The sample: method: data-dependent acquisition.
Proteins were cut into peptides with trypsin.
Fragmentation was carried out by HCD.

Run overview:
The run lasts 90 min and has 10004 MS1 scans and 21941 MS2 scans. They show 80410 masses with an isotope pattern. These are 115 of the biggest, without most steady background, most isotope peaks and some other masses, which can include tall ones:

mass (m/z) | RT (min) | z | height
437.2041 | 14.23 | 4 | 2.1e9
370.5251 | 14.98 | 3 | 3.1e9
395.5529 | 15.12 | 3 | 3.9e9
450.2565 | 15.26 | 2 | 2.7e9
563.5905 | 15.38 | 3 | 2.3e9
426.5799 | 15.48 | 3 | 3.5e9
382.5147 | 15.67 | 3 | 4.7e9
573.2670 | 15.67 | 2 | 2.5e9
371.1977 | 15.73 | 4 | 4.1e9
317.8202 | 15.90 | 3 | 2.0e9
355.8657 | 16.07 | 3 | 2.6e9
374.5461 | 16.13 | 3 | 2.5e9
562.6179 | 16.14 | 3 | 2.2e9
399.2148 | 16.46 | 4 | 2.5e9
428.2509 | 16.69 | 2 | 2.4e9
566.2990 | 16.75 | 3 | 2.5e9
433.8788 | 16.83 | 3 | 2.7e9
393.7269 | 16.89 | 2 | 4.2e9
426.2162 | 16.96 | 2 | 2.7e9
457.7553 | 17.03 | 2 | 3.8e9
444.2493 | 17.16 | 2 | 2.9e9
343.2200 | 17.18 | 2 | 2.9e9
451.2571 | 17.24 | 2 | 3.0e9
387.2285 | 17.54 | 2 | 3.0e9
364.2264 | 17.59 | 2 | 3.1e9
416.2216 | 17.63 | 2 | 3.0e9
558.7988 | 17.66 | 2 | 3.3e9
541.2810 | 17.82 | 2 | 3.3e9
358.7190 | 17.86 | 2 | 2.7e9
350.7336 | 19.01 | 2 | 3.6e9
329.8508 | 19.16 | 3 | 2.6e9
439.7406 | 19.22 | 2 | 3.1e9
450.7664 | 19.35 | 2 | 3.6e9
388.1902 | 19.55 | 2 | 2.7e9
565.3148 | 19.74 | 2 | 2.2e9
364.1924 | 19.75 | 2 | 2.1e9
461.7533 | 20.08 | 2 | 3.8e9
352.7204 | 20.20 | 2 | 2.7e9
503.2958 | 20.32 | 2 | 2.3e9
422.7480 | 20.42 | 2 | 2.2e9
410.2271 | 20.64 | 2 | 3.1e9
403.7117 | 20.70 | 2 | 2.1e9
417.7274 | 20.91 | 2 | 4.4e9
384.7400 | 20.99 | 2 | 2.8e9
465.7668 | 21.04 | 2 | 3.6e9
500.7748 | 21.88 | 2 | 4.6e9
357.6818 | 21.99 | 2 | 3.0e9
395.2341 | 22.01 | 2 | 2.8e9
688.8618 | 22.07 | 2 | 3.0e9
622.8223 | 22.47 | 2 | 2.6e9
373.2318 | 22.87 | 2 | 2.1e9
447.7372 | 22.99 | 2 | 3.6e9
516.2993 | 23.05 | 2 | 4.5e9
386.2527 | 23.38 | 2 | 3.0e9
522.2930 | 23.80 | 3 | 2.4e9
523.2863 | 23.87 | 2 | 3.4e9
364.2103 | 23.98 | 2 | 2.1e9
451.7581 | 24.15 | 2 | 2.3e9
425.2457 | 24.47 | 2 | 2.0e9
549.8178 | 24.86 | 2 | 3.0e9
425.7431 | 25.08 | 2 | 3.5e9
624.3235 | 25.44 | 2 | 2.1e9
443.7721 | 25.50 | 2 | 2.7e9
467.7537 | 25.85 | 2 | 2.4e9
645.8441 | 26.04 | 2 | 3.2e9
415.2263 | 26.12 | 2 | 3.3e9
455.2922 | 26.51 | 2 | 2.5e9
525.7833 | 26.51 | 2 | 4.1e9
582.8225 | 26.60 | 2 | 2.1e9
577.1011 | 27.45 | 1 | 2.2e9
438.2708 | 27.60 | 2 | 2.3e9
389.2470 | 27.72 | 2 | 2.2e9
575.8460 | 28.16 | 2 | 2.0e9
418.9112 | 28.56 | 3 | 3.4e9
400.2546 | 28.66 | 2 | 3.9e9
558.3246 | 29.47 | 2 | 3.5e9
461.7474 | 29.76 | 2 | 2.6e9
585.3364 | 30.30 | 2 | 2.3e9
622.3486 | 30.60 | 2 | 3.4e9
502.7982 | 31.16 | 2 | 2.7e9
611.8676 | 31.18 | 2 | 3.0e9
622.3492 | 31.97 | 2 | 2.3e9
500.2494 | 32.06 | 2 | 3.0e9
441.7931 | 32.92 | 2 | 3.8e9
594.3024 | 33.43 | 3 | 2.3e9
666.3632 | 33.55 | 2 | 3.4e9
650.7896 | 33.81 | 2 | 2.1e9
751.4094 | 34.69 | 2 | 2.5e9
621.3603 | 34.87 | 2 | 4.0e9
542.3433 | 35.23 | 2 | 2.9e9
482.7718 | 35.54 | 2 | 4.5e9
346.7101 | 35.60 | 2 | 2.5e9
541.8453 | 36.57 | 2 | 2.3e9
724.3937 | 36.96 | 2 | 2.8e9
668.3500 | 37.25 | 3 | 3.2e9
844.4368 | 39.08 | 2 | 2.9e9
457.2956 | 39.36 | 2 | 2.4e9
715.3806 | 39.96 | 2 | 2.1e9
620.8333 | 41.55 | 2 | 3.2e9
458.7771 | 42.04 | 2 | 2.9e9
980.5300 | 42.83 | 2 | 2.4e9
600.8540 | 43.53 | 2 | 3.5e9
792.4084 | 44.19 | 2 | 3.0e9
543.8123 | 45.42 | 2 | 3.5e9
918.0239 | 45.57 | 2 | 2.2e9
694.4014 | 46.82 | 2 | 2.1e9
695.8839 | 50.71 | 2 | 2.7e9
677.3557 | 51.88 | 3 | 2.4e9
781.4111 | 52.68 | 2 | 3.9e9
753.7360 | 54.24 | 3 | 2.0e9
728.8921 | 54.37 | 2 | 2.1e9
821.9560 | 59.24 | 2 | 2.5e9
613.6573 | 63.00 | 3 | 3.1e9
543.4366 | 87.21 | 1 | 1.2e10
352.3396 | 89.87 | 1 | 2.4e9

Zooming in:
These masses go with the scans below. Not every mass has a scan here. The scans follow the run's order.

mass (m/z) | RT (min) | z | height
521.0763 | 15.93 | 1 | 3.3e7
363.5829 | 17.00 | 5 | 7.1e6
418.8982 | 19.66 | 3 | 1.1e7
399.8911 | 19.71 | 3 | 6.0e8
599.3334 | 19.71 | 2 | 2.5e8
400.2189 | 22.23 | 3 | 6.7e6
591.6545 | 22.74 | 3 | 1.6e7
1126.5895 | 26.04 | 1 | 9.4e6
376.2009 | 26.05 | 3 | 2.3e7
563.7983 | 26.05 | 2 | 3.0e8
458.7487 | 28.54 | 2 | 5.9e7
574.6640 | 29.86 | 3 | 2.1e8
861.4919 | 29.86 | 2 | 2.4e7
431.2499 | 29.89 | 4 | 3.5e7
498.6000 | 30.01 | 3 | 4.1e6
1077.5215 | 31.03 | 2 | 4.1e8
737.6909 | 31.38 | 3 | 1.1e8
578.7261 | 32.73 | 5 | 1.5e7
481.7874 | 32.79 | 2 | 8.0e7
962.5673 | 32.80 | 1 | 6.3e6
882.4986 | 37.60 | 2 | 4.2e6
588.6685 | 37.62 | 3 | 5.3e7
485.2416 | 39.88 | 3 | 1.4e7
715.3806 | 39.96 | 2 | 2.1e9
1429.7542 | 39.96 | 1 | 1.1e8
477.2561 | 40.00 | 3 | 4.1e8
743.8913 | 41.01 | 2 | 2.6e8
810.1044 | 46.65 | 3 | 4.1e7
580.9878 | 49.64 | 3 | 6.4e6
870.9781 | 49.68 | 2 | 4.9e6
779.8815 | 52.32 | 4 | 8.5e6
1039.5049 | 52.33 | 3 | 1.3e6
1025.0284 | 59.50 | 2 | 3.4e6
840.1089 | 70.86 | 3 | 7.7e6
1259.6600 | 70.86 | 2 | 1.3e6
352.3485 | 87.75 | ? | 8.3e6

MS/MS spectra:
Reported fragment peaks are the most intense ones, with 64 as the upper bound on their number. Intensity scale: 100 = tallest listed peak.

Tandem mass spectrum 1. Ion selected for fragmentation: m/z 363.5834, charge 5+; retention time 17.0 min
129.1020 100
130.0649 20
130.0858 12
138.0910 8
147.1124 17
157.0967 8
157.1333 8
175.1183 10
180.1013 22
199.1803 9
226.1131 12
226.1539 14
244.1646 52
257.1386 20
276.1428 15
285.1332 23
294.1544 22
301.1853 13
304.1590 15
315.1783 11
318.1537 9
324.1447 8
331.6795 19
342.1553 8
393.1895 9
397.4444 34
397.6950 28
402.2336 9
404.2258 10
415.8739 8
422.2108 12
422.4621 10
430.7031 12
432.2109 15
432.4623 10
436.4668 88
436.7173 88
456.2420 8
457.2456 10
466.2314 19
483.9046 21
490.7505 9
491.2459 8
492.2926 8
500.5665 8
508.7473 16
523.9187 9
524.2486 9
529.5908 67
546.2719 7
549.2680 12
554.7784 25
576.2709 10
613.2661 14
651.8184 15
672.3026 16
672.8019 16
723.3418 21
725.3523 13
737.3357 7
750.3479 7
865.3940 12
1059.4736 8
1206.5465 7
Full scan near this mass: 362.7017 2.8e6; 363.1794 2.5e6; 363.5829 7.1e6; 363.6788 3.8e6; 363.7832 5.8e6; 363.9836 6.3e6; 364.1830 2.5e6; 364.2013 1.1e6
Interpreted peaks:
y1-H2O: 129.1020
y1-NH3: 130.0858
y1: 147.1124
y2-H2O: 226.1539
y2: 244.1646
int GVH: 294.1544
int HFG: 342.1553
y9^3: 415.8739
y11^3: 483.9046
y7^2: 490.7505
b13^3: 524.2486
y12^3: 529.5908
b10^2: 546.2719
y8^2: 554.7784
y10^2: 651.8184
y5: 723.3418
y11^2: 725.3523
Best hit: AGVHFGHQTRYW[+15.9949]NPK 0.70

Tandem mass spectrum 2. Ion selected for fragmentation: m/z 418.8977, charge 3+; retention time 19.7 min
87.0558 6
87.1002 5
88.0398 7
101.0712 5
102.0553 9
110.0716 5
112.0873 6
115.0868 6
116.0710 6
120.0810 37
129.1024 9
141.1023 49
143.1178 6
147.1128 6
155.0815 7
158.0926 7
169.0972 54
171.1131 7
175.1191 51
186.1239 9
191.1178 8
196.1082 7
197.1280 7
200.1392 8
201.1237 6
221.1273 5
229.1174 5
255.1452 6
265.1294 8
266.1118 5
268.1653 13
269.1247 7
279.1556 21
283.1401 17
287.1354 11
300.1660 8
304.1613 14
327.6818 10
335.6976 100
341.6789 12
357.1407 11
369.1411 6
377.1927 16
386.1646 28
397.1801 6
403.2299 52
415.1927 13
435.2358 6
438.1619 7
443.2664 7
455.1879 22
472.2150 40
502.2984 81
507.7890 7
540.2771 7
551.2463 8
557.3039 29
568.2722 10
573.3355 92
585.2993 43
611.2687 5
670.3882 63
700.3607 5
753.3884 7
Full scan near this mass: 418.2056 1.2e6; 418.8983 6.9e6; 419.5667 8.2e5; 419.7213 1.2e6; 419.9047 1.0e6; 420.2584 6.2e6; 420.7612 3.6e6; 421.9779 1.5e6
Interpreted peaks:
imm. N: 87.0558
imm. D: 88.0398
imm. E: 102.0553
imm. R-NH3: 112.0873
int PA-CO: 141.1023
int GI-CO: 143.1178
y1-NH3: 158.0926
int PA: 169.0972
int GI: 171.1131
y1: 175.1191
int VE-CO: 201.1237
int VE: 229.1174
int GIP: 268.1653
b2-NH3: 283.1401
y2-NH3: 287.1354
b2: 300.1660
y2: 304.1613
y6^2: 335.6976
b6^2: 341.6789
b3-H2O: 397.1801
y3: 403.2299
b3: 415.1927
b4-NH3: 455.1879
b4: 472.2150
y4: 502.2984
a5: 557.3039
b5-NH3: 568.2722
y5: 573.3355
b5: 585.2993
y6: 670.3882
b7: 753.3884
Best hit: [+57.0215]-NKDGIPAVVER 0.45 or NK[+57.0215]DGIPAVVER 0.30

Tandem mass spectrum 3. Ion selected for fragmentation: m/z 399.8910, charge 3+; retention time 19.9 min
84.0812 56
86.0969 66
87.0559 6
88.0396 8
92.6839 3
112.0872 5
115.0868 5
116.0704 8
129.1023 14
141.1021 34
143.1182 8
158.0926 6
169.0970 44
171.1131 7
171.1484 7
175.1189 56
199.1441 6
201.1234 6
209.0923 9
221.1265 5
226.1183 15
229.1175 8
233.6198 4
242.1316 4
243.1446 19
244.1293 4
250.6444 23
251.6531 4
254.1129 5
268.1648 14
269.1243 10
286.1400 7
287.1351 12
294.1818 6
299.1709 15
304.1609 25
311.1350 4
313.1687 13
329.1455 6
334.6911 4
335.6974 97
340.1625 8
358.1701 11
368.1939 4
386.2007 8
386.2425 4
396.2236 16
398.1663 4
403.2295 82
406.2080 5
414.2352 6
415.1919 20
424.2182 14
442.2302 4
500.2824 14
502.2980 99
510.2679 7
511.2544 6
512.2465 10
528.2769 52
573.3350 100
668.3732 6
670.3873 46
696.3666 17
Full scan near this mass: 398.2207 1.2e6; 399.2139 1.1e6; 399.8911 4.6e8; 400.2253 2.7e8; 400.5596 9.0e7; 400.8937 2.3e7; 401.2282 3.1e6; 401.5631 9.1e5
Interpreted peaks:
imm. K-NH3: 84.0812
imm. L/I: 86.0969
a1: 87.0559
imm. D: 88.0396
imm. R-NH3: 112.0872
int PA-CO: 141.1021
int GI-CO: 143.1182
y1-NH3: 158.0926
int PA: 169.0970
int GI: 171.1131
int VV-CO: 171.1484
y1: 175.1189
int VV: 199.1441
int VE-CO: 201.1234
b2-NH3: 226.1183
int VE: 229.1175
b2: 243.1446
int KD: 244.1293
y4^2: 251.6531
int GIP: 268.1648
int DGI: 286.1400
y2-NH3: 287.1351
y2: 304.1609
b6^2: 313.1687
y6^2: 335.6974
b3-H2O: 340.1625
b3: 358.1701
y3-NH3: 386.2007
b4-NH3: 398.1663
y3: 403.2295
int KDGI: 414.2352
b4: 415.1919
a5: 500.2824
y4: 502.2980
b5-H2O: 510.2679
b5-NH3: 511.2544
b5: 528.2769
y5: 573.3350
a7: 668.3732
y6: 670.3873
b7: 696.3666
Best hit: NKDGIPAVVER 0.99

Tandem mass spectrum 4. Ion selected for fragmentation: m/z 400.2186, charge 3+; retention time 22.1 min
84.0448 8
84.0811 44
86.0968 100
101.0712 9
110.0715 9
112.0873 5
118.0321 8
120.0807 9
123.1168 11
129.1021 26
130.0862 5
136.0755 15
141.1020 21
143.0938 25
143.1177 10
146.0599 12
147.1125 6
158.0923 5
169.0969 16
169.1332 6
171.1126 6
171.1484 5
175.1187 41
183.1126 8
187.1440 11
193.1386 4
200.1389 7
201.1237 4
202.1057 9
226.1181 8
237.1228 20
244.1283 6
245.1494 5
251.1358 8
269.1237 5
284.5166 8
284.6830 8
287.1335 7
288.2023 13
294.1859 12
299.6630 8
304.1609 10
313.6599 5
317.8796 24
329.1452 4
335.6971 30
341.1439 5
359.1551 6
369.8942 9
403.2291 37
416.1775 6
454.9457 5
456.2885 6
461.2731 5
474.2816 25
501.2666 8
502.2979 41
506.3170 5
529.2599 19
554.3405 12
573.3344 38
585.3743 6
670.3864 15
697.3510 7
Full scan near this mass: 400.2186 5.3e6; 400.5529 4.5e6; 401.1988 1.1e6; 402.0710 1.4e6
Relative to scan 3, the neutral mass is about 0.98 Da heavier. The peaks in common include that scan's y1, y2, y3, y4, y5, y6 and y6^2. Shifted by that mass, divided by the ion's charge: scan 3's b2 to 244.1283, b3 to 359.1551, b4 to 416.1775, b5 to 529.2599, b6^2 to 313.6599.
Interpreted peaks:
imm. E-H2O: 84.0448
imm. K-NH3: 84.0811
imm. L/I: 86.0968
imm. R-NH3: 112.0873
int PA-CO: 141.1020
int GI-CO: 143.1177
y1-NH3: 158.0923
int PA: 169.0969
int GI: 171.1126
y1: 175.1187
b2-H2O: 226.1181
b2: 244.1283
y2-NH3: 287.1335
y2: 304.1609
b6^2: 313.6599
y6^2: 335.6971
b3-H2O: 341.1439
b3: 359.1551
y3: 403.2291
b4: 416.1775
a5: 501.2666
y4: 502.2979
b5: 529.2599
y5: 573.3344
y6: 670.3864
b7: 697.3510
Best hit: N[+0.9840]KDGIPAVVER 0.98

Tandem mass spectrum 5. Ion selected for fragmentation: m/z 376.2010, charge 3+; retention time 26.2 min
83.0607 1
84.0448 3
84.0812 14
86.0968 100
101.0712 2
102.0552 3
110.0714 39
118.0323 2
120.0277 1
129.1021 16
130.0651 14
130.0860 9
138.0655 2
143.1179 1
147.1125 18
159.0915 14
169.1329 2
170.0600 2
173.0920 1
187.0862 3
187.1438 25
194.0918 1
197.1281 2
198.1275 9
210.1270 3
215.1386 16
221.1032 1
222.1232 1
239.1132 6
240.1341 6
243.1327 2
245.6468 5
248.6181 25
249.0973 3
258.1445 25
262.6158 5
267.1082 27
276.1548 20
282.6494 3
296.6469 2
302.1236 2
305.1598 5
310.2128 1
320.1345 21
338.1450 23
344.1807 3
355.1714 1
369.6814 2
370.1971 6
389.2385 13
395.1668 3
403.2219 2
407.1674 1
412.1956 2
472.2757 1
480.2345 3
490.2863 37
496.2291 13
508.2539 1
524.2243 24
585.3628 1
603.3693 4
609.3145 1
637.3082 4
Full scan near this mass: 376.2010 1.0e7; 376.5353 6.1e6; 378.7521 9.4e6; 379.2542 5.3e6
Interpreted peaks:
imm. E-H2O: 84.0448
imm. K-NH3: 84.0812
imm. L/I: 86.0968
imm. E: 102.0552
imm. H: 110.0714
y1-H2O: 129.1021
y1-NH3: 130.0860
y1: 147.1125
imm. W: 159.0915
int IT-CO: 187.1438
int IT-H2O: 197.1281
int IT: 215.1386
a2: 239.1132
int LE: 243.1327
y4^2: 245.6468
b2-H2O: 249.0973
y2-H2O: 258.1445
b4^2: 262.6158
b2: 267.1082
y2: 276.1548
b3-H2O: 320.1345
b3: 338.1450
int TLE: 344.1807
b6^2: 369.6814
prec-H2O^3: 370.1971
y3: 389.2385
y4-H2O: 472.2757
y4: 490.2863
a4: 496.2291
b4: 524.2243
y5-H2O: 585.3628
y5: 603.3693
a5: 609.3145
b5: 637.3082
Best hit: HEAWITLEK 0.99

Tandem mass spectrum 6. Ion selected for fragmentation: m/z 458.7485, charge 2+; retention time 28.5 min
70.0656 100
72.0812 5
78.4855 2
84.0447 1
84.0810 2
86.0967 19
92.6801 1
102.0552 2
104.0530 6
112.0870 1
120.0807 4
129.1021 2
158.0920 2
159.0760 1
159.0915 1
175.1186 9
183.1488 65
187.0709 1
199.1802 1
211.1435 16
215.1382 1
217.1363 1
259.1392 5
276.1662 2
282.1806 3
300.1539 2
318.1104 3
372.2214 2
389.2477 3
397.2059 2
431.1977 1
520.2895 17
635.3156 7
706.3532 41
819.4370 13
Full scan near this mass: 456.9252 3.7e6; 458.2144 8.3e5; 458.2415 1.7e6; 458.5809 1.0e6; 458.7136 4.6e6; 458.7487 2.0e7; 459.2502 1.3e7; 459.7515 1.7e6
Interpreted peaks:
imm. P: 70.0656
imm. L/I: 86.0967
imm. M: 104.0530
imm. R-NH3: 112.0870
y1-NH3: 158.0920
int AD-CO: 159.0760
y1: 175.1186
a2: 183.1488
int AD: 187.0709
b2: 211.1435
int LT: 215.1382
y2-NH3: 259.1392
y2: 276.1662
b3: 282.1806
int IAD: 300.1539
int ADM: 318.1104
y3-NH3: 372.2214
y3: 389.2477
b4: 397.2059
int IADM: 431.1977
y4: 520.2895
y5: 635.3156
y6: 706.3532
y7: 819.4370
Best hit: PIADMLTR 0.99

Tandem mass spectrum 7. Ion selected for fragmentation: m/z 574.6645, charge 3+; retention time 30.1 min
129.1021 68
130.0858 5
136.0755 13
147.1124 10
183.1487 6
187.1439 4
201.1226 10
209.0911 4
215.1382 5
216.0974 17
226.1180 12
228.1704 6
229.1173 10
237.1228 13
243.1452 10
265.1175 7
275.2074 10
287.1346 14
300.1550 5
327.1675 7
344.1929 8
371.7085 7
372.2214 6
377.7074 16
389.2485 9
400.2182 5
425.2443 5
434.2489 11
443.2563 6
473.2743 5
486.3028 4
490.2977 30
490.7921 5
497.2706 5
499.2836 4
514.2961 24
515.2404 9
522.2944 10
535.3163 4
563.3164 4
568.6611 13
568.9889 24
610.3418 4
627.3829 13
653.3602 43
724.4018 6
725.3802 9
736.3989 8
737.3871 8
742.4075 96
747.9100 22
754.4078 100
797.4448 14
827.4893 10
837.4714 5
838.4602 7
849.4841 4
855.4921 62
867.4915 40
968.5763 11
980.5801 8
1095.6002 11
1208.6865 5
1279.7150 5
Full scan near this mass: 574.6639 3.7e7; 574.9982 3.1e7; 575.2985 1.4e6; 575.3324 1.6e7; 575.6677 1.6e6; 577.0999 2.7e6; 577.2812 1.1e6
Interpreted peaks:
y1-H2O: 129.1021
y1-NH3: 130.0858
imm. Y: 136.0755
y1: 147.1124
int LT-CO: 187.1439
int LD-CO: 201.1226
int LT: 215.1382
int SQ: 216.0974
b2: 228.1704
int LD: 229.1173
int TY-CO: 237.1228
int NK: 243.1452
int TY: 265.1175
y2: 275.2074
int SQA: 287.1346
int ALD: 300.1550
int TNK: 344.1929
b7^2: 371.7085
y3-NH3: 372.2214
y6^2: 377.7074
y3: 389.2485
int SQAL: 400.2182
y7^2: 434.2489
b4: 443.2563
y4-NH3: 473.2743
a5: 486.3028
y4: 490.2977
y8^2: 490.7921
b5-NH3: 497.2706
b5: 514.2961
b10^2: 535.3163
prec-H2O^3: 568.6611
prec-NH3^3: 568.9889
b6: 627.3829
y5: 653.3602
b7-NH3: 725.3802
y6-H2O: 736.3989
y6-NH3: 737.3871
b7: 742.4075
y13^2: 747.9100
y6: 754.4078
y14^2: 797.4448
b8-NH3: 838.4602
y7-H2O: 849.4841
b8: 855.4921
y7: 867.4915
b9: 968.5763
y8: 980.5801
y9: 1095.6002
y10: 1208.6865
y11: 1279.7150
Best hit: KVSQALDILTYTNKK 0.99

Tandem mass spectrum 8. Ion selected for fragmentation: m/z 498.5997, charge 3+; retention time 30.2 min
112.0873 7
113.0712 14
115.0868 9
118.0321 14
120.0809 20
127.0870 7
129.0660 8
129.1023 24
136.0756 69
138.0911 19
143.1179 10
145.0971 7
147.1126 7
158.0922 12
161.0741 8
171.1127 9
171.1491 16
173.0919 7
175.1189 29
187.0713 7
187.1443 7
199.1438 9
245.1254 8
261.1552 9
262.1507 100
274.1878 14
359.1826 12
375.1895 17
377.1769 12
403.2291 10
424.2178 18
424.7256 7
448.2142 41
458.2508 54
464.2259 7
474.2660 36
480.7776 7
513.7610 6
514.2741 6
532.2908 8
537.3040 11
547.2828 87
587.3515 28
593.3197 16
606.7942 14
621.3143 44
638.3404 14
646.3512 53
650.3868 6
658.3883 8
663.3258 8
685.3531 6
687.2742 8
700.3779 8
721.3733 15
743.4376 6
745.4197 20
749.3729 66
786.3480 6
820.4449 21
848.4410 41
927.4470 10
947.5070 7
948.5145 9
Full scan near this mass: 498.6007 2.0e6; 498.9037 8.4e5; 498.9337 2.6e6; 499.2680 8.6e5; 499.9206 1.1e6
Interpreted peaks:
imm. R-NH3: 112.0873
imm. F: 120.0809
imm. Y: 136.0756
int VA-CO: 143.1179
y1-NH3: 158.0922
int VA: 171.1127
int VV-CO: 171.1491
y1: 175.1189
int AD: 187.0713
int VV: 199.1438
y2-NH3: 245.1254
y2: 262.1507
b5^2: 375.1895
y3: 377.1769
b6^2: 424.7256
y4: 448.2142
b3: 458.2508
y5: 547.2828
a4: 593.3197
b4: 621.3143
y6: 646.3512
a5: 721.3733
y7: 745.4197
b5: 749.3729
a6: 820.4449
b6: 848.4410
b7: 947.5070
Best hit: [+57.0215]-RPFYQVVVADSR 0.70

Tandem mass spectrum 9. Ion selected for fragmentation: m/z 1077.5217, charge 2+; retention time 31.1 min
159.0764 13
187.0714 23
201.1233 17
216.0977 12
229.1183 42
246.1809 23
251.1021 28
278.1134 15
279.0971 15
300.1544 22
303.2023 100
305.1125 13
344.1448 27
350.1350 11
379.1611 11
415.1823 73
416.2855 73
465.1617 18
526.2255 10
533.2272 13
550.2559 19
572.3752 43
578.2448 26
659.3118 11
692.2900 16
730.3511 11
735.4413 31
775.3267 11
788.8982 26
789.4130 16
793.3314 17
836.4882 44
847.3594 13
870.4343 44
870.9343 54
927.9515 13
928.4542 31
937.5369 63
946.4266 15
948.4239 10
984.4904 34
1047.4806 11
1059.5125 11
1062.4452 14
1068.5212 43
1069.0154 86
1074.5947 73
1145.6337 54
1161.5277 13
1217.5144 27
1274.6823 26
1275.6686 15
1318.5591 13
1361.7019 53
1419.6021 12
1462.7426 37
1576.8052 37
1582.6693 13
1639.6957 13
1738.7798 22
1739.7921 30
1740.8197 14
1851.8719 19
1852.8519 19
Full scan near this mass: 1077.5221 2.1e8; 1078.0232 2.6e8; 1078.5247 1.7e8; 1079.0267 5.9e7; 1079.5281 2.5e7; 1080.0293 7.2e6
Interpreted peaks:
a2: 159.0764
b2: 187.0714
int DI-CO: 201.1233
int NT: 216.0977
int DI: 229.1183
y2: 246.1809
int DY-CO: 251.1021
int YN: 278.1134
int DY: 279.0971
b3: 300.1544
y3: 303.2023
int DID: 344.1448
int YNT: 379.1611
b4: 415.1823
y4: 416.2855
y6: 572.3752
b5: 578.2448
b6: 692.2900
y7: 735.4413
b7-H2O: 775.3267
y15^2: 788.8982
b7: 793.3314
y8: 836.4882
y16^2: 870.4343
y16^2 M+1: 870.9343
y17^2: 927.9515
y9: 937.5369
b18-NH3^2: 946.4266
y18^2: 984.4904
b10-H2O: 1062.4452
prec-H2O^2: 1068.5212
prec-NH3^2: 1069.0154
y10: 1074.5947
y11: 1145.6337
b11: 1217.5144
y12: 1274.6823
b12: 1318.5591
y13: 1361.7019
b13: 1419.6021
y14: 1462.7426
y15: 1576.8052
b14: 1582.6693
b15: 1639.6957
b16: 1738.7798
b16 M+1: 1739.7921
Best hit: ADIDYNTSEAHTTYGVIGVK 0.70 or ADIDYNTSEAHTTYGVLGVK 0.30

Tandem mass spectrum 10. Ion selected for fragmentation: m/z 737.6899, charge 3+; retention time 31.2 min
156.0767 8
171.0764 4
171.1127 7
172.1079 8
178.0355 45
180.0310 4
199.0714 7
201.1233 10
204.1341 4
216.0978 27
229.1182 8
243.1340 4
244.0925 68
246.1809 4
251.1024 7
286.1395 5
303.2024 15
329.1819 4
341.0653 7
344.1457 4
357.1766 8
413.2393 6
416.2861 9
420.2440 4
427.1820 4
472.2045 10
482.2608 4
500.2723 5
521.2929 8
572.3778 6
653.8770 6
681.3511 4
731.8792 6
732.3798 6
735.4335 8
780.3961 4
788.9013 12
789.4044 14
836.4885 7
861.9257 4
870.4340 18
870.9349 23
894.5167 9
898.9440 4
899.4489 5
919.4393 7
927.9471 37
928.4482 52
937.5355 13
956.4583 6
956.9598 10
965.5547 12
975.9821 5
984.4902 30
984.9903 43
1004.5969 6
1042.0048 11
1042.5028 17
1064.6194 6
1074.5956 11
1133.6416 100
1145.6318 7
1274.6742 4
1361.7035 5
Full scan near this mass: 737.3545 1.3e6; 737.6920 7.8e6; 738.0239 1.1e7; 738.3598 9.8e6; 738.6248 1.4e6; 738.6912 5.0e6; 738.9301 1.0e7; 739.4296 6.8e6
Interpreted peaks:
int IG: 171.1127
int DI-CO: 201.1233
a2: 216.0978
int DI: 229.1182
b2: 244.0925
y2: 246.1809
y3: 303.2024
a3: 329.1819
int DID: 344.1457
b3: 357.1766
y4: 416.2861
b4: 472.2045
y6: 572.3778
y13^2: 681.3511
y14^2: 731.8792
y14^2 M+1: 732.3798
y7: 735.4335
y15-NH3^2: 780.3961
y15^2: 788.9013
y15^2 M+1: 789.4044
y8: 836.4885
y16-NH3^2: 861.9257
y16^2: 870.4340
y16^2 M+1: 870.9349
y17-NH3^2: 919.4393
y17^2: 927.9471
y17^2 M+1: 928.4482
y9: 937.5355
y18-NH3^2: 975.9821
y18^2: 984.4902
y18^2 M+1: 984.9903
y19^2: 1042.0048
y19^2 M+1: 1042.5028
y10: 1074.5956
y11: 1145.6318
y12: 1274.6742
y13: 1361.7035
Best hit: [+57.0215]-ADIDYNTSEAHTTYGVIGVK 0.60 or AD[+57.0215]IDYNTSEAHTTYGVIGVK 0.10 or AD[+57.0215]IDYNTSEAHTTYGVLGVK 0.10

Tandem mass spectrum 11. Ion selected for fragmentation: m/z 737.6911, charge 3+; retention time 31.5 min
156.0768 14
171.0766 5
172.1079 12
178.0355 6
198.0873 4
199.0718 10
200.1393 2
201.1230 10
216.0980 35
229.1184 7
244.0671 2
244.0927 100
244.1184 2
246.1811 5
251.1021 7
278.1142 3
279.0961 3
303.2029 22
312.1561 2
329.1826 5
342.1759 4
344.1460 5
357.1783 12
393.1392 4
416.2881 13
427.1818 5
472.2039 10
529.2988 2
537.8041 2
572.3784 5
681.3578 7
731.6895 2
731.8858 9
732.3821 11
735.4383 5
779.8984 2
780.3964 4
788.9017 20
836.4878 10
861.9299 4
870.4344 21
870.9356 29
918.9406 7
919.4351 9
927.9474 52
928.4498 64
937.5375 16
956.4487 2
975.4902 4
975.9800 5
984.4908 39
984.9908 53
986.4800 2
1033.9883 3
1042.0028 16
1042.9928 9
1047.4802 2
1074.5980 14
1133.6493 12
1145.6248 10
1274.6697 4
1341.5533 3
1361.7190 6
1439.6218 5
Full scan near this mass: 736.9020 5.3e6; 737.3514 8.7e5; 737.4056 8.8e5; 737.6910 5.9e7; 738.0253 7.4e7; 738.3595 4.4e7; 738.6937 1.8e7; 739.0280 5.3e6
Interpreted peaks:
int DI-CO: 201.1230
a2: 216.0980
int DI: 229.1184
b2: 244.0927
y2: 246.1811
int DY-CO: 251.1021
int YN: 278.1142
int DY: 279.0961
y3: 303.2029
a3: 329.1826
int DID: 344.1460
b3: 357.1783
int DYN: 393.1392
y4: 416.2881
b4: 472.2039
y10^2: 537.8041
y6: 572.3784
y13^2: 681.3578
prec-H2O^3: 731.6895
y14^2: 731.8858
y14^2 M+1: 732.3821
y7: 735.4383
y15-H2O^2: 779.8984
y15-NH3^2: 780.3964
y15^2: 788.9017
y8: 836.4878
y16^2: 870.4344
y16^2 M+1: 870.9356
y17-H2O^2: 918.9406
y17-NH3^2: 919.4351
y17^2: 927.9474
y17^2 M+1: 928.4498
y9: 937.5375
y18-H2O^2: 975.4902
y18-NH3^2: 975.9800
y18^2: 984.4908
y18^2 M+1: 984.9908
y19^2: 1042.0028
y10: 1074.5980
y11: 1145.6248
y12: 1274.6697
y13: 1361.7190
Best hit: [+57.0215]-ADIDYNTSEAHTTYGVIGVK 0.40 or [+57.0215]-ADIDYNTSEAHTTYGVLGVK 0.40

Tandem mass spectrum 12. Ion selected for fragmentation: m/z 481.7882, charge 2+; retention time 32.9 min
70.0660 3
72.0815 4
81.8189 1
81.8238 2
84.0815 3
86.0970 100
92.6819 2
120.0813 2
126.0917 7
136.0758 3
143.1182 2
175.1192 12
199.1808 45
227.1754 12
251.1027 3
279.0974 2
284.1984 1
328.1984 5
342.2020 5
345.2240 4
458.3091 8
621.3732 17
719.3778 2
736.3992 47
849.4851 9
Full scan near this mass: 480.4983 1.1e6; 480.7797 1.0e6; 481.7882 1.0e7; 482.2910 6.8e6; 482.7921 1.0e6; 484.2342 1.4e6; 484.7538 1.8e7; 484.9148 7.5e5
Interpreted peaks:
imm. L/I: 86.0970
imm. K(ac)-NH3: 126.0917
imm. Y: 136.0758
imm. K(ac): 143.1182
y1: 175.1192
a2: 199.1808
b2: 227.1754
int DY-CO: 251.1027
int DY: 279.0974
int LK[+42.0106]: 284.1984
y2-NH3: 328.1984
b3: 342.2020
y2: 345.2240
y3: 458.3091
y4: 621.3732
y5-NH3: 719.3778
y5: 736.3992
y6: 849.4851
Best hit: LLDYLK[+42.0106]R 0.90

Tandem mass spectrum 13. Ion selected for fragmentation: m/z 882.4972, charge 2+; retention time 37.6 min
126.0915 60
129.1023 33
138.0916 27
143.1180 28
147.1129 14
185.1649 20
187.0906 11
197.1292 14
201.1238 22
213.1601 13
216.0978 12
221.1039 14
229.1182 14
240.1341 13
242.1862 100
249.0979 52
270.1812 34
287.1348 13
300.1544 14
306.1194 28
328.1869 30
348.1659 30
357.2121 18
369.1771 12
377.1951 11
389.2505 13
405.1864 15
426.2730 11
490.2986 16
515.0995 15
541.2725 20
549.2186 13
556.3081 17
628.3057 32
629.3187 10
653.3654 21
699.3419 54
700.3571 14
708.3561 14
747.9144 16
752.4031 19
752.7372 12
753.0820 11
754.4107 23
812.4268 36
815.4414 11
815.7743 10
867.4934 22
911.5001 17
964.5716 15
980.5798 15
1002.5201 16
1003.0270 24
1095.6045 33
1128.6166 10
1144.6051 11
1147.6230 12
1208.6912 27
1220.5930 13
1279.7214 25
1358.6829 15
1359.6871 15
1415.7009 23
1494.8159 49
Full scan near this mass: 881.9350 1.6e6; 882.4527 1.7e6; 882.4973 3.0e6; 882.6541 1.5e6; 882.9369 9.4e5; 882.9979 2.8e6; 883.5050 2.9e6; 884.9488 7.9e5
Compared with scan 7, this peptide measures about 42.01 Da heavier. Recurring here: scan 7's y5, y6, y7, y8, y9, y10, y11 and y13^2. Shifted by that mass: that scan's b2 to 270.1812, b5 to 556.3081.
Interpreted peaks:
imm. K(ac)-NH3: 126.0915
y1-H2O: 129.1023
a1: 143.1180
y1: 147.1129
a2: 242.1862
b2: 270.1812
int SQA: 287.1348
int ALD: 300.1544
b3: 357.2121
y3: 389.2505
y4: 490.2986
b5: 556.3081
y5: 653.3654
y13^2: 747.9144
y6: 754.4107
y7: 867.4934
y8: 980.5798
y9: 1095.6045
y10: 1208.6912
y11: 1279.7214
y13: 1494.8159
Best hit: K[+42.0106]VSQALDILTYTNKK 0.90

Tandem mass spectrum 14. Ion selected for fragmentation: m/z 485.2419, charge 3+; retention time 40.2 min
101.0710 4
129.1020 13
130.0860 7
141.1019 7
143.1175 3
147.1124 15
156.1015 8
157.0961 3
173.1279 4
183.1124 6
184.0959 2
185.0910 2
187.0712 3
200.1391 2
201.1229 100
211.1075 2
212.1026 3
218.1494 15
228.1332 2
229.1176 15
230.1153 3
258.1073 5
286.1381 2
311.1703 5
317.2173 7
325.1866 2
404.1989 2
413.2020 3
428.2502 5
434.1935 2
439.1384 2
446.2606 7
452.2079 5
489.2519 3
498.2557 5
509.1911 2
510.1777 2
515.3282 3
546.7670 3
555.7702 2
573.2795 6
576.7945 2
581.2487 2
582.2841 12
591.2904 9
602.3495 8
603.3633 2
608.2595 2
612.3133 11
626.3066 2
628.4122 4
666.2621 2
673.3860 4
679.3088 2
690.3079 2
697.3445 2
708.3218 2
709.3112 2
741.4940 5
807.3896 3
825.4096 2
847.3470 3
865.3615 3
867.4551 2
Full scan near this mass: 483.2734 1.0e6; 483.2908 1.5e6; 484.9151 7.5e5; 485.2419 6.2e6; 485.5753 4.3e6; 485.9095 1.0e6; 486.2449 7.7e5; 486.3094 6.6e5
Interpreted peaks:
y1-H2O: 129.1020
y1-NH3: 130.0860
y1: 147.1124
int GV: 157.0961
y2-H2O: 200.1391
a2: 201.1229
b2-H2O: 211.1075
y2: 218.1494
int AGV: 228.1332
b2: 229.1176
int GVE: 286.1381
y3: 317.2173
y4-H2O: 428.2502
b4: 439.1384
y4: 446.2606
b5: 510.1777
y6: 602.3495
y7: 673.3860
Best hit: DIADAVTAAGVEVAK, carrying an aluminium ion in place of three protons (+23.958 Da) at an undetermined site 0.90

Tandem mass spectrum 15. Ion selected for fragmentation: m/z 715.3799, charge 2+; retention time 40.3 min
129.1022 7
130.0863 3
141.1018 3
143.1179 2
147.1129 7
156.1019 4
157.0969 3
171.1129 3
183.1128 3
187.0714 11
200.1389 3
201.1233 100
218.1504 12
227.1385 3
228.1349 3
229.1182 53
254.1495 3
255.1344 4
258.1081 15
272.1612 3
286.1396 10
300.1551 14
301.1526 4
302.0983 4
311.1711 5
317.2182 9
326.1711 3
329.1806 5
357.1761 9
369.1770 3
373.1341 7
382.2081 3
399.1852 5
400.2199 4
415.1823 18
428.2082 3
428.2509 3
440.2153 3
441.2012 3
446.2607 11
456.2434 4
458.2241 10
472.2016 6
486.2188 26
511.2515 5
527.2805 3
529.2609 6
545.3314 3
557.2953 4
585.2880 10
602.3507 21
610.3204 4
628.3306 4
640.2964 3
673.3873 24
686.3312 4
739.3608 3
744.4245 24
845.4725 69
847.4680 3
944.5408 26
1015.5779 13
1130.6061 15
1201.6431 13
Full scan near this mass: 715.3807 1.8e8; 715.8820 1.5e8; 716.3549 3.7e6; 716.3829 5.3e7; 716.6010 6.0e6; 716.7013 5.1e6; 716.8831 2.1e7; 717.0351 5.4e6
Against scan 14, this peptide measures about 23.96 Da lighter. The peaks in common include scan 14's b2, y1, y2, y3, y4, y6 and y7. Moved by the same mass: scan 14's b4 to 415.1823, b5 to 486.2188.
Interpreted peaks:
y1-H2O: 129.1022
y1-NH3: 130.0863
int AV-CO: 143.1179
y1: 147.1129
int GV: 157.0969
int AV: 171.1129
int AD: 187.0714
y2-H2O: 200.1389
a2: 201.1233
y2: 218.1504
int AGV: 228.1349
b2: 229.1182
int ADA: 258.1081
a3: 272.1612
int DAV: 286.1396
b3: 300.1551
int TAAG: 301.1526
y3: 317.2182
int ADAV: 357.1761
b4: 415.1823
y4-H2O: 428.2509
y4: 446.2607
a5: 458.2241
b5: 486.2188
y5: 545.3314
y12-NH3^2: 557.2953
b6: 585.2880
y6: 602.3507
y7: 673.3873
b7: 686.3312
b8-H2O: 739.3608
y8: 744.4245
y9: 845.4725
y10: 944.5408
y11: 1015.5779
y12: 1130.6061
y13: 1201.6431
Best hit: DIADAVTAAGVEVAK 0.99

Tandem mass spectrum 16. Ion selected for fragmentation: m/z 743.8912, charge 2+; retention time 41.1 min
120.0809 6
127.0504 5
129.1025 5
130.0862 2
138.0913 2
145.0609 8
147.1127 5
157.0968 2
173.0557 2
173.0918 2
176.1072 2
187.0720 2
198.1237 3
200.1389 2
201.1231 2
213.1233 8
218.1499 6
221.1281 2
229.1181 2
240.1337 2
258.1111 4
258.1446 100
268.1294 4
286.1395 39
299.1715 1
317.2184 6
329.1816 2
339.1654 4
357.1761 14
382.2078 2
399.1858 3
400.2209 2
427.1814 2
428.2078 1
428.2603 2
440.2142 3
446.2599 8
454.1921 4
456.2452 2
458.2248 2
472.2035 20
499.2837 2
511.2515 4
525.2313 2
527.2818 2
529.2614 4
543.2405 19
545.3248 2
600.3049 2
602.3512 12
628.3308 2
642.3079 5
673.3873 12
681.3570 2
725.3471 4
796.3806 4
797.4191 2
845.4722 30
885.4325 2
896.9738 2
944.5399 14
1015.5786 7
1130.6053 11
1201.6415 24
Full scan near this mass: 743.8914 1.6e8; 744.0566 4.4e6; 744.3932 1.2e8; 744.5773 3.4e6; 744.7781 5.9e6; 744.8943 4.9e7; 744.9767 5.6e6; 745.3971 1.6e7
Relative to scan 15, this peptide measures about 57.02 Da heavier. Shared peaks include scan 15's y5, y6, y7, y9, y10, y11, y12 and y13. Moved by the same mass: that scan's b2 to 286.1395, b3 to 357.1761, b4 to 472.2035, b5 to 543.2405, b6 to 642.3079.
Interpreted peaks:
y1-H2O: 129.1025
y1-NH3: 130.0862
a1: 145.0609
y1: 147.1127
int GV: 157.0968
b1: 173.0557
int TA: 173.0918
int AD: 187.0720
y2-H2O: 200.1389
y2-NH3: 201.1231
y2: 218.1499
int VE: 229.1181
a2: 258.1446
b2-H2O: 268.1294
b2: 286.1395
int AAGV: 299.1715
y3: 317.2184
a3: 329.1816
b3-H2O: 339.1654
b3: 357.1761
y4: 446.2599
b4-H2O: 454.1921
b4: 472.2035
y11-H2O^2: 499.2837
b5-H2O: 525.2313
b5: 543.2405
y5: 545.3248
y6: 602.3512
b6: 642.3079
y7: 673.3873
b7-H2O: 725.3471
b8-H2O: 796.3806
y9: 845.4722
b9: 885.4325
y10: 944.5399
y11: 1015.5786
y12: 1130.6053
y13: 1201.6415
Best hit: [+57.0215]-DIADAVTAAGVEVAK 0.55 or D[+57.0215]IADAVTAAGVEVAK 0.35

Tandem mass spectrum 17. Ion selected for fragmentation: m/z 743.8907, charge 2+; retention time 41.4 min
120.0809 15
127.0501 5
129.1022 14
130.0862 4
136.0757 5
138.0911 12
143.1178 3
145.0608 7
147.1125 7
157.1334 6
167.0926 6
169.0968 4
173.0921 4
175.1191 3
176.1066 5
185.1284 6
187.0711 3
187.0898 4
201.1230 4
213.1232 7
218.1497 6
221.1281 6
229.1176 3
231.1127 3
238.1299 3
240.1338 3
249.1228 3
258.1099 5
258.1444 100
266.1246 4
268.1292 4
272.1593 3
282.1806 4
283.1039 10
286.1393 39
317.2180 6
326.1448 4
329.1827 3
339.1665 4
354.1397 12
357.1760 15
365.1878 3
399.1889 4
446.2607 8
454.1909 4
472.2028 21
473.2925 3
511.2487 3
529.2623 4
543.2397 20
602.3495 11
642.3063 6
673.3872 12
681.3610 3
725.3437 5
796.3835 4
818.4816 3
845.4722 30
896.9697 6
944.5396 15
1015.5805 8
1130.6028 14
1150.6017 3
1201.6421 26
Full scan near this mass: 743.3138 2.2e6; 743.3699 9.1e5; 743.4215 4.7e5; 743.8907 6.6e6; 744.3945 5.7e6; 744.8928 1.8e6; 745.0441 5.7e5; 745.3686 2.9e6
Interpreted peaks:
y1-H2O: 129.1022
y1-NH3: 130.0862
a1: 145.0608
y1: 147.1125
int IA-CO: 157.1334
int TA: 173.0921
int IA: 185.1284
int AD: 187.0711
y2-NH3: 201.1230
y2: 218.1497
int VE: 229.1176
int ADA: 258.1099
a2: 258.1444
b2-H2O: 268.1292
int AVT: 272.1593
b2: 286.1393
y3: 317.2180
a3: 329.1827
b3-H2O: 339.1665
b3: 357.1760
y4: 446.2607
b4-H2O: 454.1909
b4: 472.2028
b5: 543.2397
y6: 602.3495
b6: 642.3063
y7: 673.3872
b7-H2O: 725.3437
b8-H2O: 796.3835
y9: 845.4722
y10: 944.5396
y11: 1015.5805
y12: 1130.6028
y13: 1201.6421
Best hit: [+57.0215]-DIADAVTAAGVEVAK 0.45 or D[+57.0215]IADAVTAAGVEVAK 0.25

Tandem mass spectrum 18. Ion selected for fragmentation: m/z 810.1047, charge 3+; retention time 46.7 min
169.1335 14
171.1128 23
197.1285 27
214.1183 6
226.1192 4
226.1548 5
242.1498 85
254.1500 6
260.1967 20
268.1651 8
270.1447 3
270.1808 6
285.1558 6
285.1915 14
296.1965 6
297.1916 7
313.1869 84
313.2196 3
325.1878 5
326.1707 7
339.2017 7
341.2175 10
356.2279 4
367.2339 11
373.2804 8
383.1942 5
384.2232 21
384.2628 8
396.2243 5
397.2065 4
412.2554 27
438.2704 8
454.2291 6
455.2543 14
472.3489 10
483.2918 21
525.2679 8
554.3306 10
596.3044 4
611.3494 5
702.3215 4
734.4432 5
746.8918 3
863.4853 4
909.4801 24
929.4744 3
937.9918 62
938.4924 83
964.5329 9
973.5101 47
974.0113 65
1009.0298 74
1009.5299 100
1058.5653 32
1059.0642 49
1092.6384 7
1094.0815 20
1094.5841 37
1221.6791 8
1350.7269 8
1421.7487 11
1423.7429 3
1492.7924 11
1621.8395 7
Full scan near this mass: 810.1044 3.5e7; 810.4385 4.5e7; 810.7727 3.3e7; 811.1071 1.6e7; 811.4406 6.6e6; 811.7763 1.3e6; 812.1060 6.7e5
Interpreted peaks:
int PV-CO: 169.1335
int AV: 171.1128
int PV: 197.1285
int AGP: 226.1192
b3: 242.1498
int GPV: 254.1500
y2: 260.1967
int VAV: 270.1808
a4: 285.1915
b4: 313.1869
int AGPV: 325.1878
int PVE: 326.1707
int AVAV: 341.2175
y3: 373.2804
int GPVE: 383.1942
a5: 384.2628
int PVEA: 397.2065
b5: 412.2554
y4: 472.3489
b6: 483.2918
b7: 554.3306
b8: 611.3494
y6: 734.4432
y13^2: 746.8918
y7: 863.4853
y16^2: 909.4801
y17-NH3^2: 929.4744
y17^2: 937.9918
y17^2 M+1: 938.4924
y8: 964.5329
y18^2: 973.5101
y18^2 M+1: 974.0113
y19^2: 1009.0298
y19^2 M+1: 1009.5299
y20^2: 1058.5653
y20^2 M+1: 1059.0642
y9: 1092.6384
y21^2: 1094.0815
y21^2 M+1: 1094.5841
y10: 1221.6791
y11: 1350.7269
y12: 1421.7487
y13: 1492.7924
y14: 1621.8395
Best hit: AAVAVAAGPVEAAEEKTEFDVILK 0.99

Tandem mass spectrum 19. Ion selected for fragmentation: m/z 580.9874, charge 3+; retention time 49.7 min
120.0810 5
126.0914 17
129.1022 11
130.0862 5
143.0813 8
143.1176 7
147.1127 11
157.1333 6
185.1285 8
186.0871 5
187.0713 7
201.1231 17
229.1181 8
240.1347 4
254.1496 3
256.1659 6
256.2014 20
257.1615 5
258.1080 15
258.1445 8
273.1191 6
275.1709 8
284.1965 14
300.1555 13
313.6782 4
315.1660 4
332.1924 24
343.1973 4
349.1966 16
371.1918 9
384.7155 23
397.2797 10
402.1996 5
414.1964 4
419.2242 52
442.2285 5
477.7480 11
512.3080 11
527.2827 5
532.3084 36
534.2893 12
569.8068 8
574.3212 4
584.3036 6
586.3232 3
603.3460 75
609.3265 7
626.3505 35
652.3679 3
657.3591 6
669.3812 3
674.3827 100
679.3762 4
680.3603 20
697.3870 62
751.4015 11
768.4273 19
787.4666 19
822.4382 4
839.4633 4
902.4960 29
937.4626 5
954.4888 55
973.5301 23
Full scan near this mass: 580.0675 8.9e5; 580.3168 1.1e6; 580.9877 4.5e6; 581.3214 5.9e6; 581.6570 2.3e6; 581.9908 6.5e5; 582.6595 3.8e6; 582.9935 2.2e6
Interpreted peaks:
y1-H2O: 129.1022
y1-NH3: 130.0862
int AA: 143.0813
a1: 143.1176
y1: 147.1127
int LA-CO: 157.1333
int LA: 185.1285
int NA: 186.0871
int AD: 187.0713
int IS: 201.1231
int LD: 229.1181
int LAA: 256.1659
a2: 256.2014
y2-H2O: 257.1615
int AAD: 258.1080
y2-NH3: 258.1445
int SGQ: 273.1191
y2: 275.1709
b2: 284.1965
int ADL: 300.1555
b5^2: 313.6782
y3-NH3: 315.1660
y3: 332.1924
int AAIS: 343.1973
b6^2: 349.1966
int AADL: 371.1918
b7^2: 384.7155
b3: 397.2797
y4-NH3: 402.1996
int LDNA: 414.1964
y4: 419.2242
b9^2: 477.7480
b4: 512.3080
y5: 532.3084
b10^2: 534.2893
b11^2: 569.8068
y6-NH3: 586.3232
y6: 603.3460
b5-NH3: 609.3265
b5: 626.3505
y7-NH3: 657.3591
y7: 674.3827
b6-H2O: 679.3762
b6-NH3: 680.3603
b6: 697.3870
b7-NH3: 751.4015
b7: 768.4273
y8: 787.4666
b8-NH3: 822.4382
b8: 839.4633
y9: 902.4960
b9-NH3: 937.4626
b9: 954.4888
y10: 973.5301
Best hit: [+42.0106]-KLLDNAAADLAAISGQK 0.85 or K[+42.0106]LLDNAAADLAAISGQK 0.15

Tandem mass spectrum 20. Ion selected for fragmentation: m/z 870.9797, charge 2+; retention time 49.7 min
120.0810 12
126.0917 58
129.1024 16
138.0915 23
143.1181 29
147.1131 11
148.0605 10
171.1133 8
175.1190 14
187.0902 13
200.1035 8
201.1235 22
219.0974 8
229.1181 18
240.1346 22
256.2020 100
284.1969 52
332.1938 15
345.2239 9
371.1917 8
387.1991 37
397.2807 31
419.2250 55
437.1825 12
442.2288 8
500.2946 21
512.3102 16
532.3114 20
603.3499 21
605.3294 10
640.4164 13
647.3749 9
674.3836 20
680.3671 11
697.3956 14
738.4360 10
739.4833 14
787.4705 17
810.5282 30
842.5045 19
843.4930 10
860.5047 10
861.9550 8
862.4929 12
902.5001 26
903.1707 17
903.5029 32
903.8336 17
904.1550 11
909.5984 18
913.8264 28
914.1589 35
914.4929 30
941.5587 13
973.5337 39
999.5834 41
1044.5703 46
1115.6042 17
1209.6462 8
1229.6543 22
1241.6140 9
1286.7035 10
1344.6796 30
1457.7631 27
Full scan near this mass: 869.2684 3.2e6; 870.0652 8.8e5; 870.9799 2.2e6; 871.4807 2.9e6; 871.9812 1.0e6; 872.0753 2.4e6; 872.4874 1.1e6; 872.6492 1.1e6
Same neutral mass as scan 19, at another charge and at about the same time. A modification may sit on another residue here, which would move the fragments between the two sites. The peaks in common include scan 19's y3, y4, y5, y6, y7, y8, y9 and y10.
Interpreted peaks:
imm. K(ac)-NH3: 126.0917
y1-H2O: 129.1024
a1: 143.1181
y1: 147.1131
int IS: 201.1235
int LD: 229.1181
a2: 256.2020
b2: 284.1969
y3: 332.1938
int AADL: 371.1917
b3: 397.2807
y4: 419.2250
b4: 512.3102
y5: 532.3114
y6: 603.3499
b12^2: 605.3294
y7: 674.3836
b6-NH3: 680.3671
b6: 697.3956
y8: 787.4705
y9: 902.5001
y10: 973.5337
y11: 1044.5703
y12: 1115.6042
b12: 1209.6462
y13: 1229.6543
y14: 1344.6796
y15: 1457.7631
Best hit: K[+42.0106]LLDNAAADLAAISGQK 0.99

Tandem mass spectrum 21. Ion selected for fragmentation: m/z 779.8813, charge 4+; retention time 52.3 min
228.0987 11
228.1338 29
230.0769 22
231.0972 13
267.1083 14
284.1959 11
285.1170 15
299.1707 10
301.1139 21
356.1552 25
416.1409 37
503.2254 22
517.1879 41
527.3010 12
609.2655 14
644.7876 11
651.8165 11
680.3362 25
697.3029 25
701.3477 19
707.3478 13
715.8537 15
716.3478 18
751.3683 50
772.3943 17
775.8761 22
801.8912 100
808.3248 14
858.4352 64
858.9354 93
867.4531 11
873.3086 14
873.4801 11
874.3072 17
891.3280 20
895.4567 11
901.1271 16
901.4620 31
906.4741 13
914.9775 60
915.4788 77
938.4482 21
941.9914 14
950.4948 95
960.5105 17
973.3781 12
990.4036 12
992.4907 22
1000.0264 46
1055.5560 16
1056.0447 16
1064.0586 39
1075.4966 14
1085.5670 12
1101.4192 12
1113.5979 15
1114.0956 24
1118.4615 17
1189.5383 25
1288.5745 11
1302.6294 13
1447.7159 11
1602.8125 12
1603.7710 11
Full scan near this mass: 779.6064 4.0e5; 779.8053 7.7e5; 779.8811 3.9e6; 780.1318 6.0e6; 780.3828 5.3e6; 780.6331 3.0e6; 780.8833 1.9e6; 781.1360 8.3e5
Interpreted peaks:
int VQ: 228.1338
int ND: 230.0769
int TE: 231.0972
y2-H2O: 267.1083
int VAL: 284.1959
y2: 285.1170
int QVA: 299.1707
b3: 301.1139
y3: 356.1552
b4: 416.1409
y4: 503.2254
b5: 517.1879
y11^2: 651.8165
y6: 697.3029
y12^2: 715.8537
y13^2: 751.3683
y14^2: 801.8912
y7-NH3: 808.3248
y15^2: 858.4352
y15^2 M+1: 858.9354
y24^3: 867.4531
b9-H2O: 873.3086
b9-NH3: 874.3072
b9: 891.3280
y25^3: 901.1271
y25^3 M+1: 901.4620
y16-NH3^2: 906.4741
y16^2: 914.9775
y16^2 M+1: 915.4788
y8: 938.4482
y17-NH3^2: 941.9914
y17^2: 950.4948
b10-NH3: 973.3781
b10: 990.4036
y18^2: 1000.0264
y19-NH3^2: 1055.5560
y19^2: 1064.0586
y9: 1075.4966
b11-NH3: 1101.4192
y20^2: 1113.5979
y20^2 M+1: 1114.0956
b11: 1118.4615
y10: 1189.5383
b13: 1288.5745
y11: 1302.6294
Best hit: DANDTGSTEVQVALLTAQINHLQGHFAEH 0.99

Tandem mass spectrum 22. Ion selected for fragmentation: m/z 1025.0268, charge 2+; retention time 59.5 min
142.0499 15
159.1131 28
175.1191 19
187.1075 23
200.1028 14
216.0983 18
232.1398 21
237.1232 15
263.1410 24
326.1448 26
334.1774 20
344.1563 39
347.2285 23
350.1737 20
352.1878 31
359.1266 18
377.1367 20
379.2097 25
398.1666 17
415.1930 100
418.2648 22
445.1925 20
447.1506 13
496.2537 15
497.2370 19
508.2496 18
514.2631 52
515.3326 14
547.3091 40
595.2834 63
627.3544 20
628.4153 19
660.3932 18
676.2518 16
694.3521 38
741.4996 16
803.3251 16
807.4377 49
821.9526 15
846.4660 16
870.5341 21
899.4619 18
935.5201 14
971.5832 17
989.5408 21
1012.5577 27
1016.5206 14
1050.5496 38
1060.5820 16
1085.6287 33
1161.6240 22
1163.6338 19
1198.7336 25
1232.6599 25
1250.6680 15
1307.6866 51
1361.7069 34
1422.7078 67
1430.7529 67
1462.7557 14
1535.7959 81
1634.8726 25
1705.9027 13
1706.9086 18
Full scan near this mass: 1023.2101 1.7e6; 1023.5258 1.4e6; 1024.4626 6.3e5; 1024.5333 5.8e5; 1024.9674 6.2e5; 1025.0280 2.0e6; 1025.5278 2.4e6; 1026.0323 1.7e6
Interpreted peaks:
int QA: 200.1028
b2: 216.0983
b3-H2O: 326.1448
b3: 344.1563
y3: 347.2285
b4-NH3: 398.1666
b4: 415.1930
y4: 418.2648
b5-H2O: 496.2537
b5-NH3: 497.2370
b5: 514.2631
y5: 547.3091
y6: 660.3932
y8: 935.5201
prec-NH3^2: 1016.5206
y9: 1050.5496
y10: 1163.6338
y11-H2O: 1232.6599
y11: 1250.6680
y12: 1307.6866
y13: 1422.7078
y14: 1535.7959
y15: 1634.8726
y16: 1705.9027
y16 M+1: 1706.9086
Best hit: NTQAVLDGSLDQFIEASLK 0.99

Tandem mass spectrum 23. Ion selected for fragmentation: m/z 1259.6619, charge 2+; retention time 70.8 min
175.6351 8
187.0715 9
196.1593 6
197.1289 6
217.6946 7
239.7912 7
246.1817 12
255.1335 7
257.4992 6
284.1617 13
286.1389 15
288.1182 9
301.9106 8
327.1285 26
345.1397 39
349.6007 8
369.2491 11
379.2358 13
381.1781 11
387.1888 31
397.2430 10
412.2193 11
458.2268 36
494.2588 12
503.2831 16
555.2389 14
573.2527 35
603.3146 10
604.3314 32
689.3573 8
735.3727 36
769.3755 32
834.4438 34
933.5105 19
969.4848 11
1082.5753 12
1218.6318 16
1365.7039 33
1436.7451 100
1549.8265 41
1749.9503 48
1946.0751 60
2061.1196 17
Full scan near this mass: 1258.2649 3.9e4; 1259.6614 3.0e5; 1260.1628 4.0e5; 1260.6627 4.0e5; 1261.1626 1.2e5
Interpreted peaks:
b2: 187.0715
int PV: 197.1289
y2: 246.1817
int PVS: 284.1617
int DK[+42.0106]: 286.1389
b3: 288.1182
b4-H2O: 327.1285
b4: 345.1397
int K[+42.0106]VV: 369.2491
int TGID: 387.1888
int PVSL: 397.2430
b5: 458.2268
y5: 503.2831
b6-H2O: 555.2389
b6: 573.2527
y6: 604.3314
y7: 735.3727
b8: 769.3755
y8: 834.4438
y9: 933.5105
b10: 969.4848
b11: 1082.5753
y11: 1218.6318
y12: 1365.7039
y13: 1436.7451
y14: 1549.8265
y16: 1749.9503
y18: 1946.0751
y19: 2061.1196
Best hit: DATGIDPVSLIAFDK[+42.0106]VVMTADAVK 0.90

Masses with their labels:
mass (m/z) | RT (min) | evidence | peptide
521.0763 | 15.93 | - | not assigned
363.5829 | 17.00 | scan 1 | AGVHFGHQTRYW[+15.9949]NPK (uncertain)
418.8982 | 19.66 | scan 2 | [+57.0215]-NKDGIPAVVER (only a guess)
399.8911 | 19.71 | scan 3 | NKDGIPAVVER
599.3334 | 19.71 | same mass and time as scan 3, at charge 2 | NKDGIPAVVER
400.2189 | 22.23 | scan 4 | N[+0.9840]KDGIPAVVER
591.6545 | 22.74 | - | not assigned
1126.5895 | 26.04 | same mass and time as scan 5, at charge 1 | HEAWITLEK
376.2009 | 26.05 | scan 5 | HEAWITLEK
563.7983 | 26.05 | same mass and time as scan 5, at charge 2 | HEAWITLEK
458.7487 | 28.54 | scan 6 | PIADMLTR
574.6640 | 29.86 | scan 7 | KVSQALDILTYTNKK
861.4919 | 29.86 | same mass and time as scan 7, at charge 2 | KVSQALDILTYTNKK
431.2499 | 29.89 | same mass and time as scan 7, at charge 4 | KVSQALDILTYTNKK
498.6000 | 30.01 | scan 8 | [+57.0215]-RPFYQVVVADSR (uncertain)
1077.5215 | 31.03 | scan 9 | ADIDYNTSEAHTTYGVIGVK (I or L uncertain)
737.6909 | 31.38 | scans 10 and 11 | [+57.0215]-ADIDYNTSEAHTTYGVIGVK (uncertain)
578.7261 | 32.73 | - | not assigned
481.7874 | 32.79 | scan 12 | LLDYLK[+42.0106]R
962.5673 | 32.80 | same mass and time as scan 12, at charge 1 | LLDYLK[+42.0106]R
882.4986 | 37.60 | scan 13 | K[+42.0106]VSQALDILTYTNKK
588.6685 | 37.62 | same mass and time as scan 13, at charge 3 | K[+42.0106]VSQALDILTYTNKK
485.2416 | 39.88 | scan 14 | DIADAVTAAGVEVAK + an aluminium ion in place of three protons (+23.958 Da) (site open)
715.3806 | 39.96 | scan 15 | DIADAVTAAGVEVAK
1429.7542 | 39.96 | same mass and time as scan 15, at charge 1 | DIADAVTAAGVEVAK
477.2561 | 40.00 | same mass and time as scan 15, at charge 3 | DIADAVTAAGVEVAK
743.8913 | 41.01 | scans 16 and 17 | [+57.0215]-DIADAVTAAGVEVAK (site uncertain)
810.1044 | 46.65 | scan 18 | AAVAVAAGPVEAAEEKTEFDVILK
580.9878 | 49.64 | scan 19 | [+42.0106]-KLLDNAAADLAAISGQK (site uncertain)
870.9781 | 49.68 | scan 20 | K[+42.0106]LLDNAAADLAAISGQK
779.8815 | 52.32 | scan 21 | DANDTGSTEVQVALLTAQINHLQGHFAEH
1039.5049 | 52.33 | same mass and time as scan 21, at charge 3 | DANDTGSTEVQVALLTAQINHLQGHFAEH
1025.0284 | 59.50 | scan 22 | NTQAVLDGSLDQFIEASLK
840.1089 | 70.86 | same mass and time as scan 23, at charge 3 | DATGIDPVSLIAFDK[+42.0106]VVMTADAVK
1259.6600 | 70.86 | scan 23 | DATGIDPVSLIAFDK[+42.0106]VVMTADAVK
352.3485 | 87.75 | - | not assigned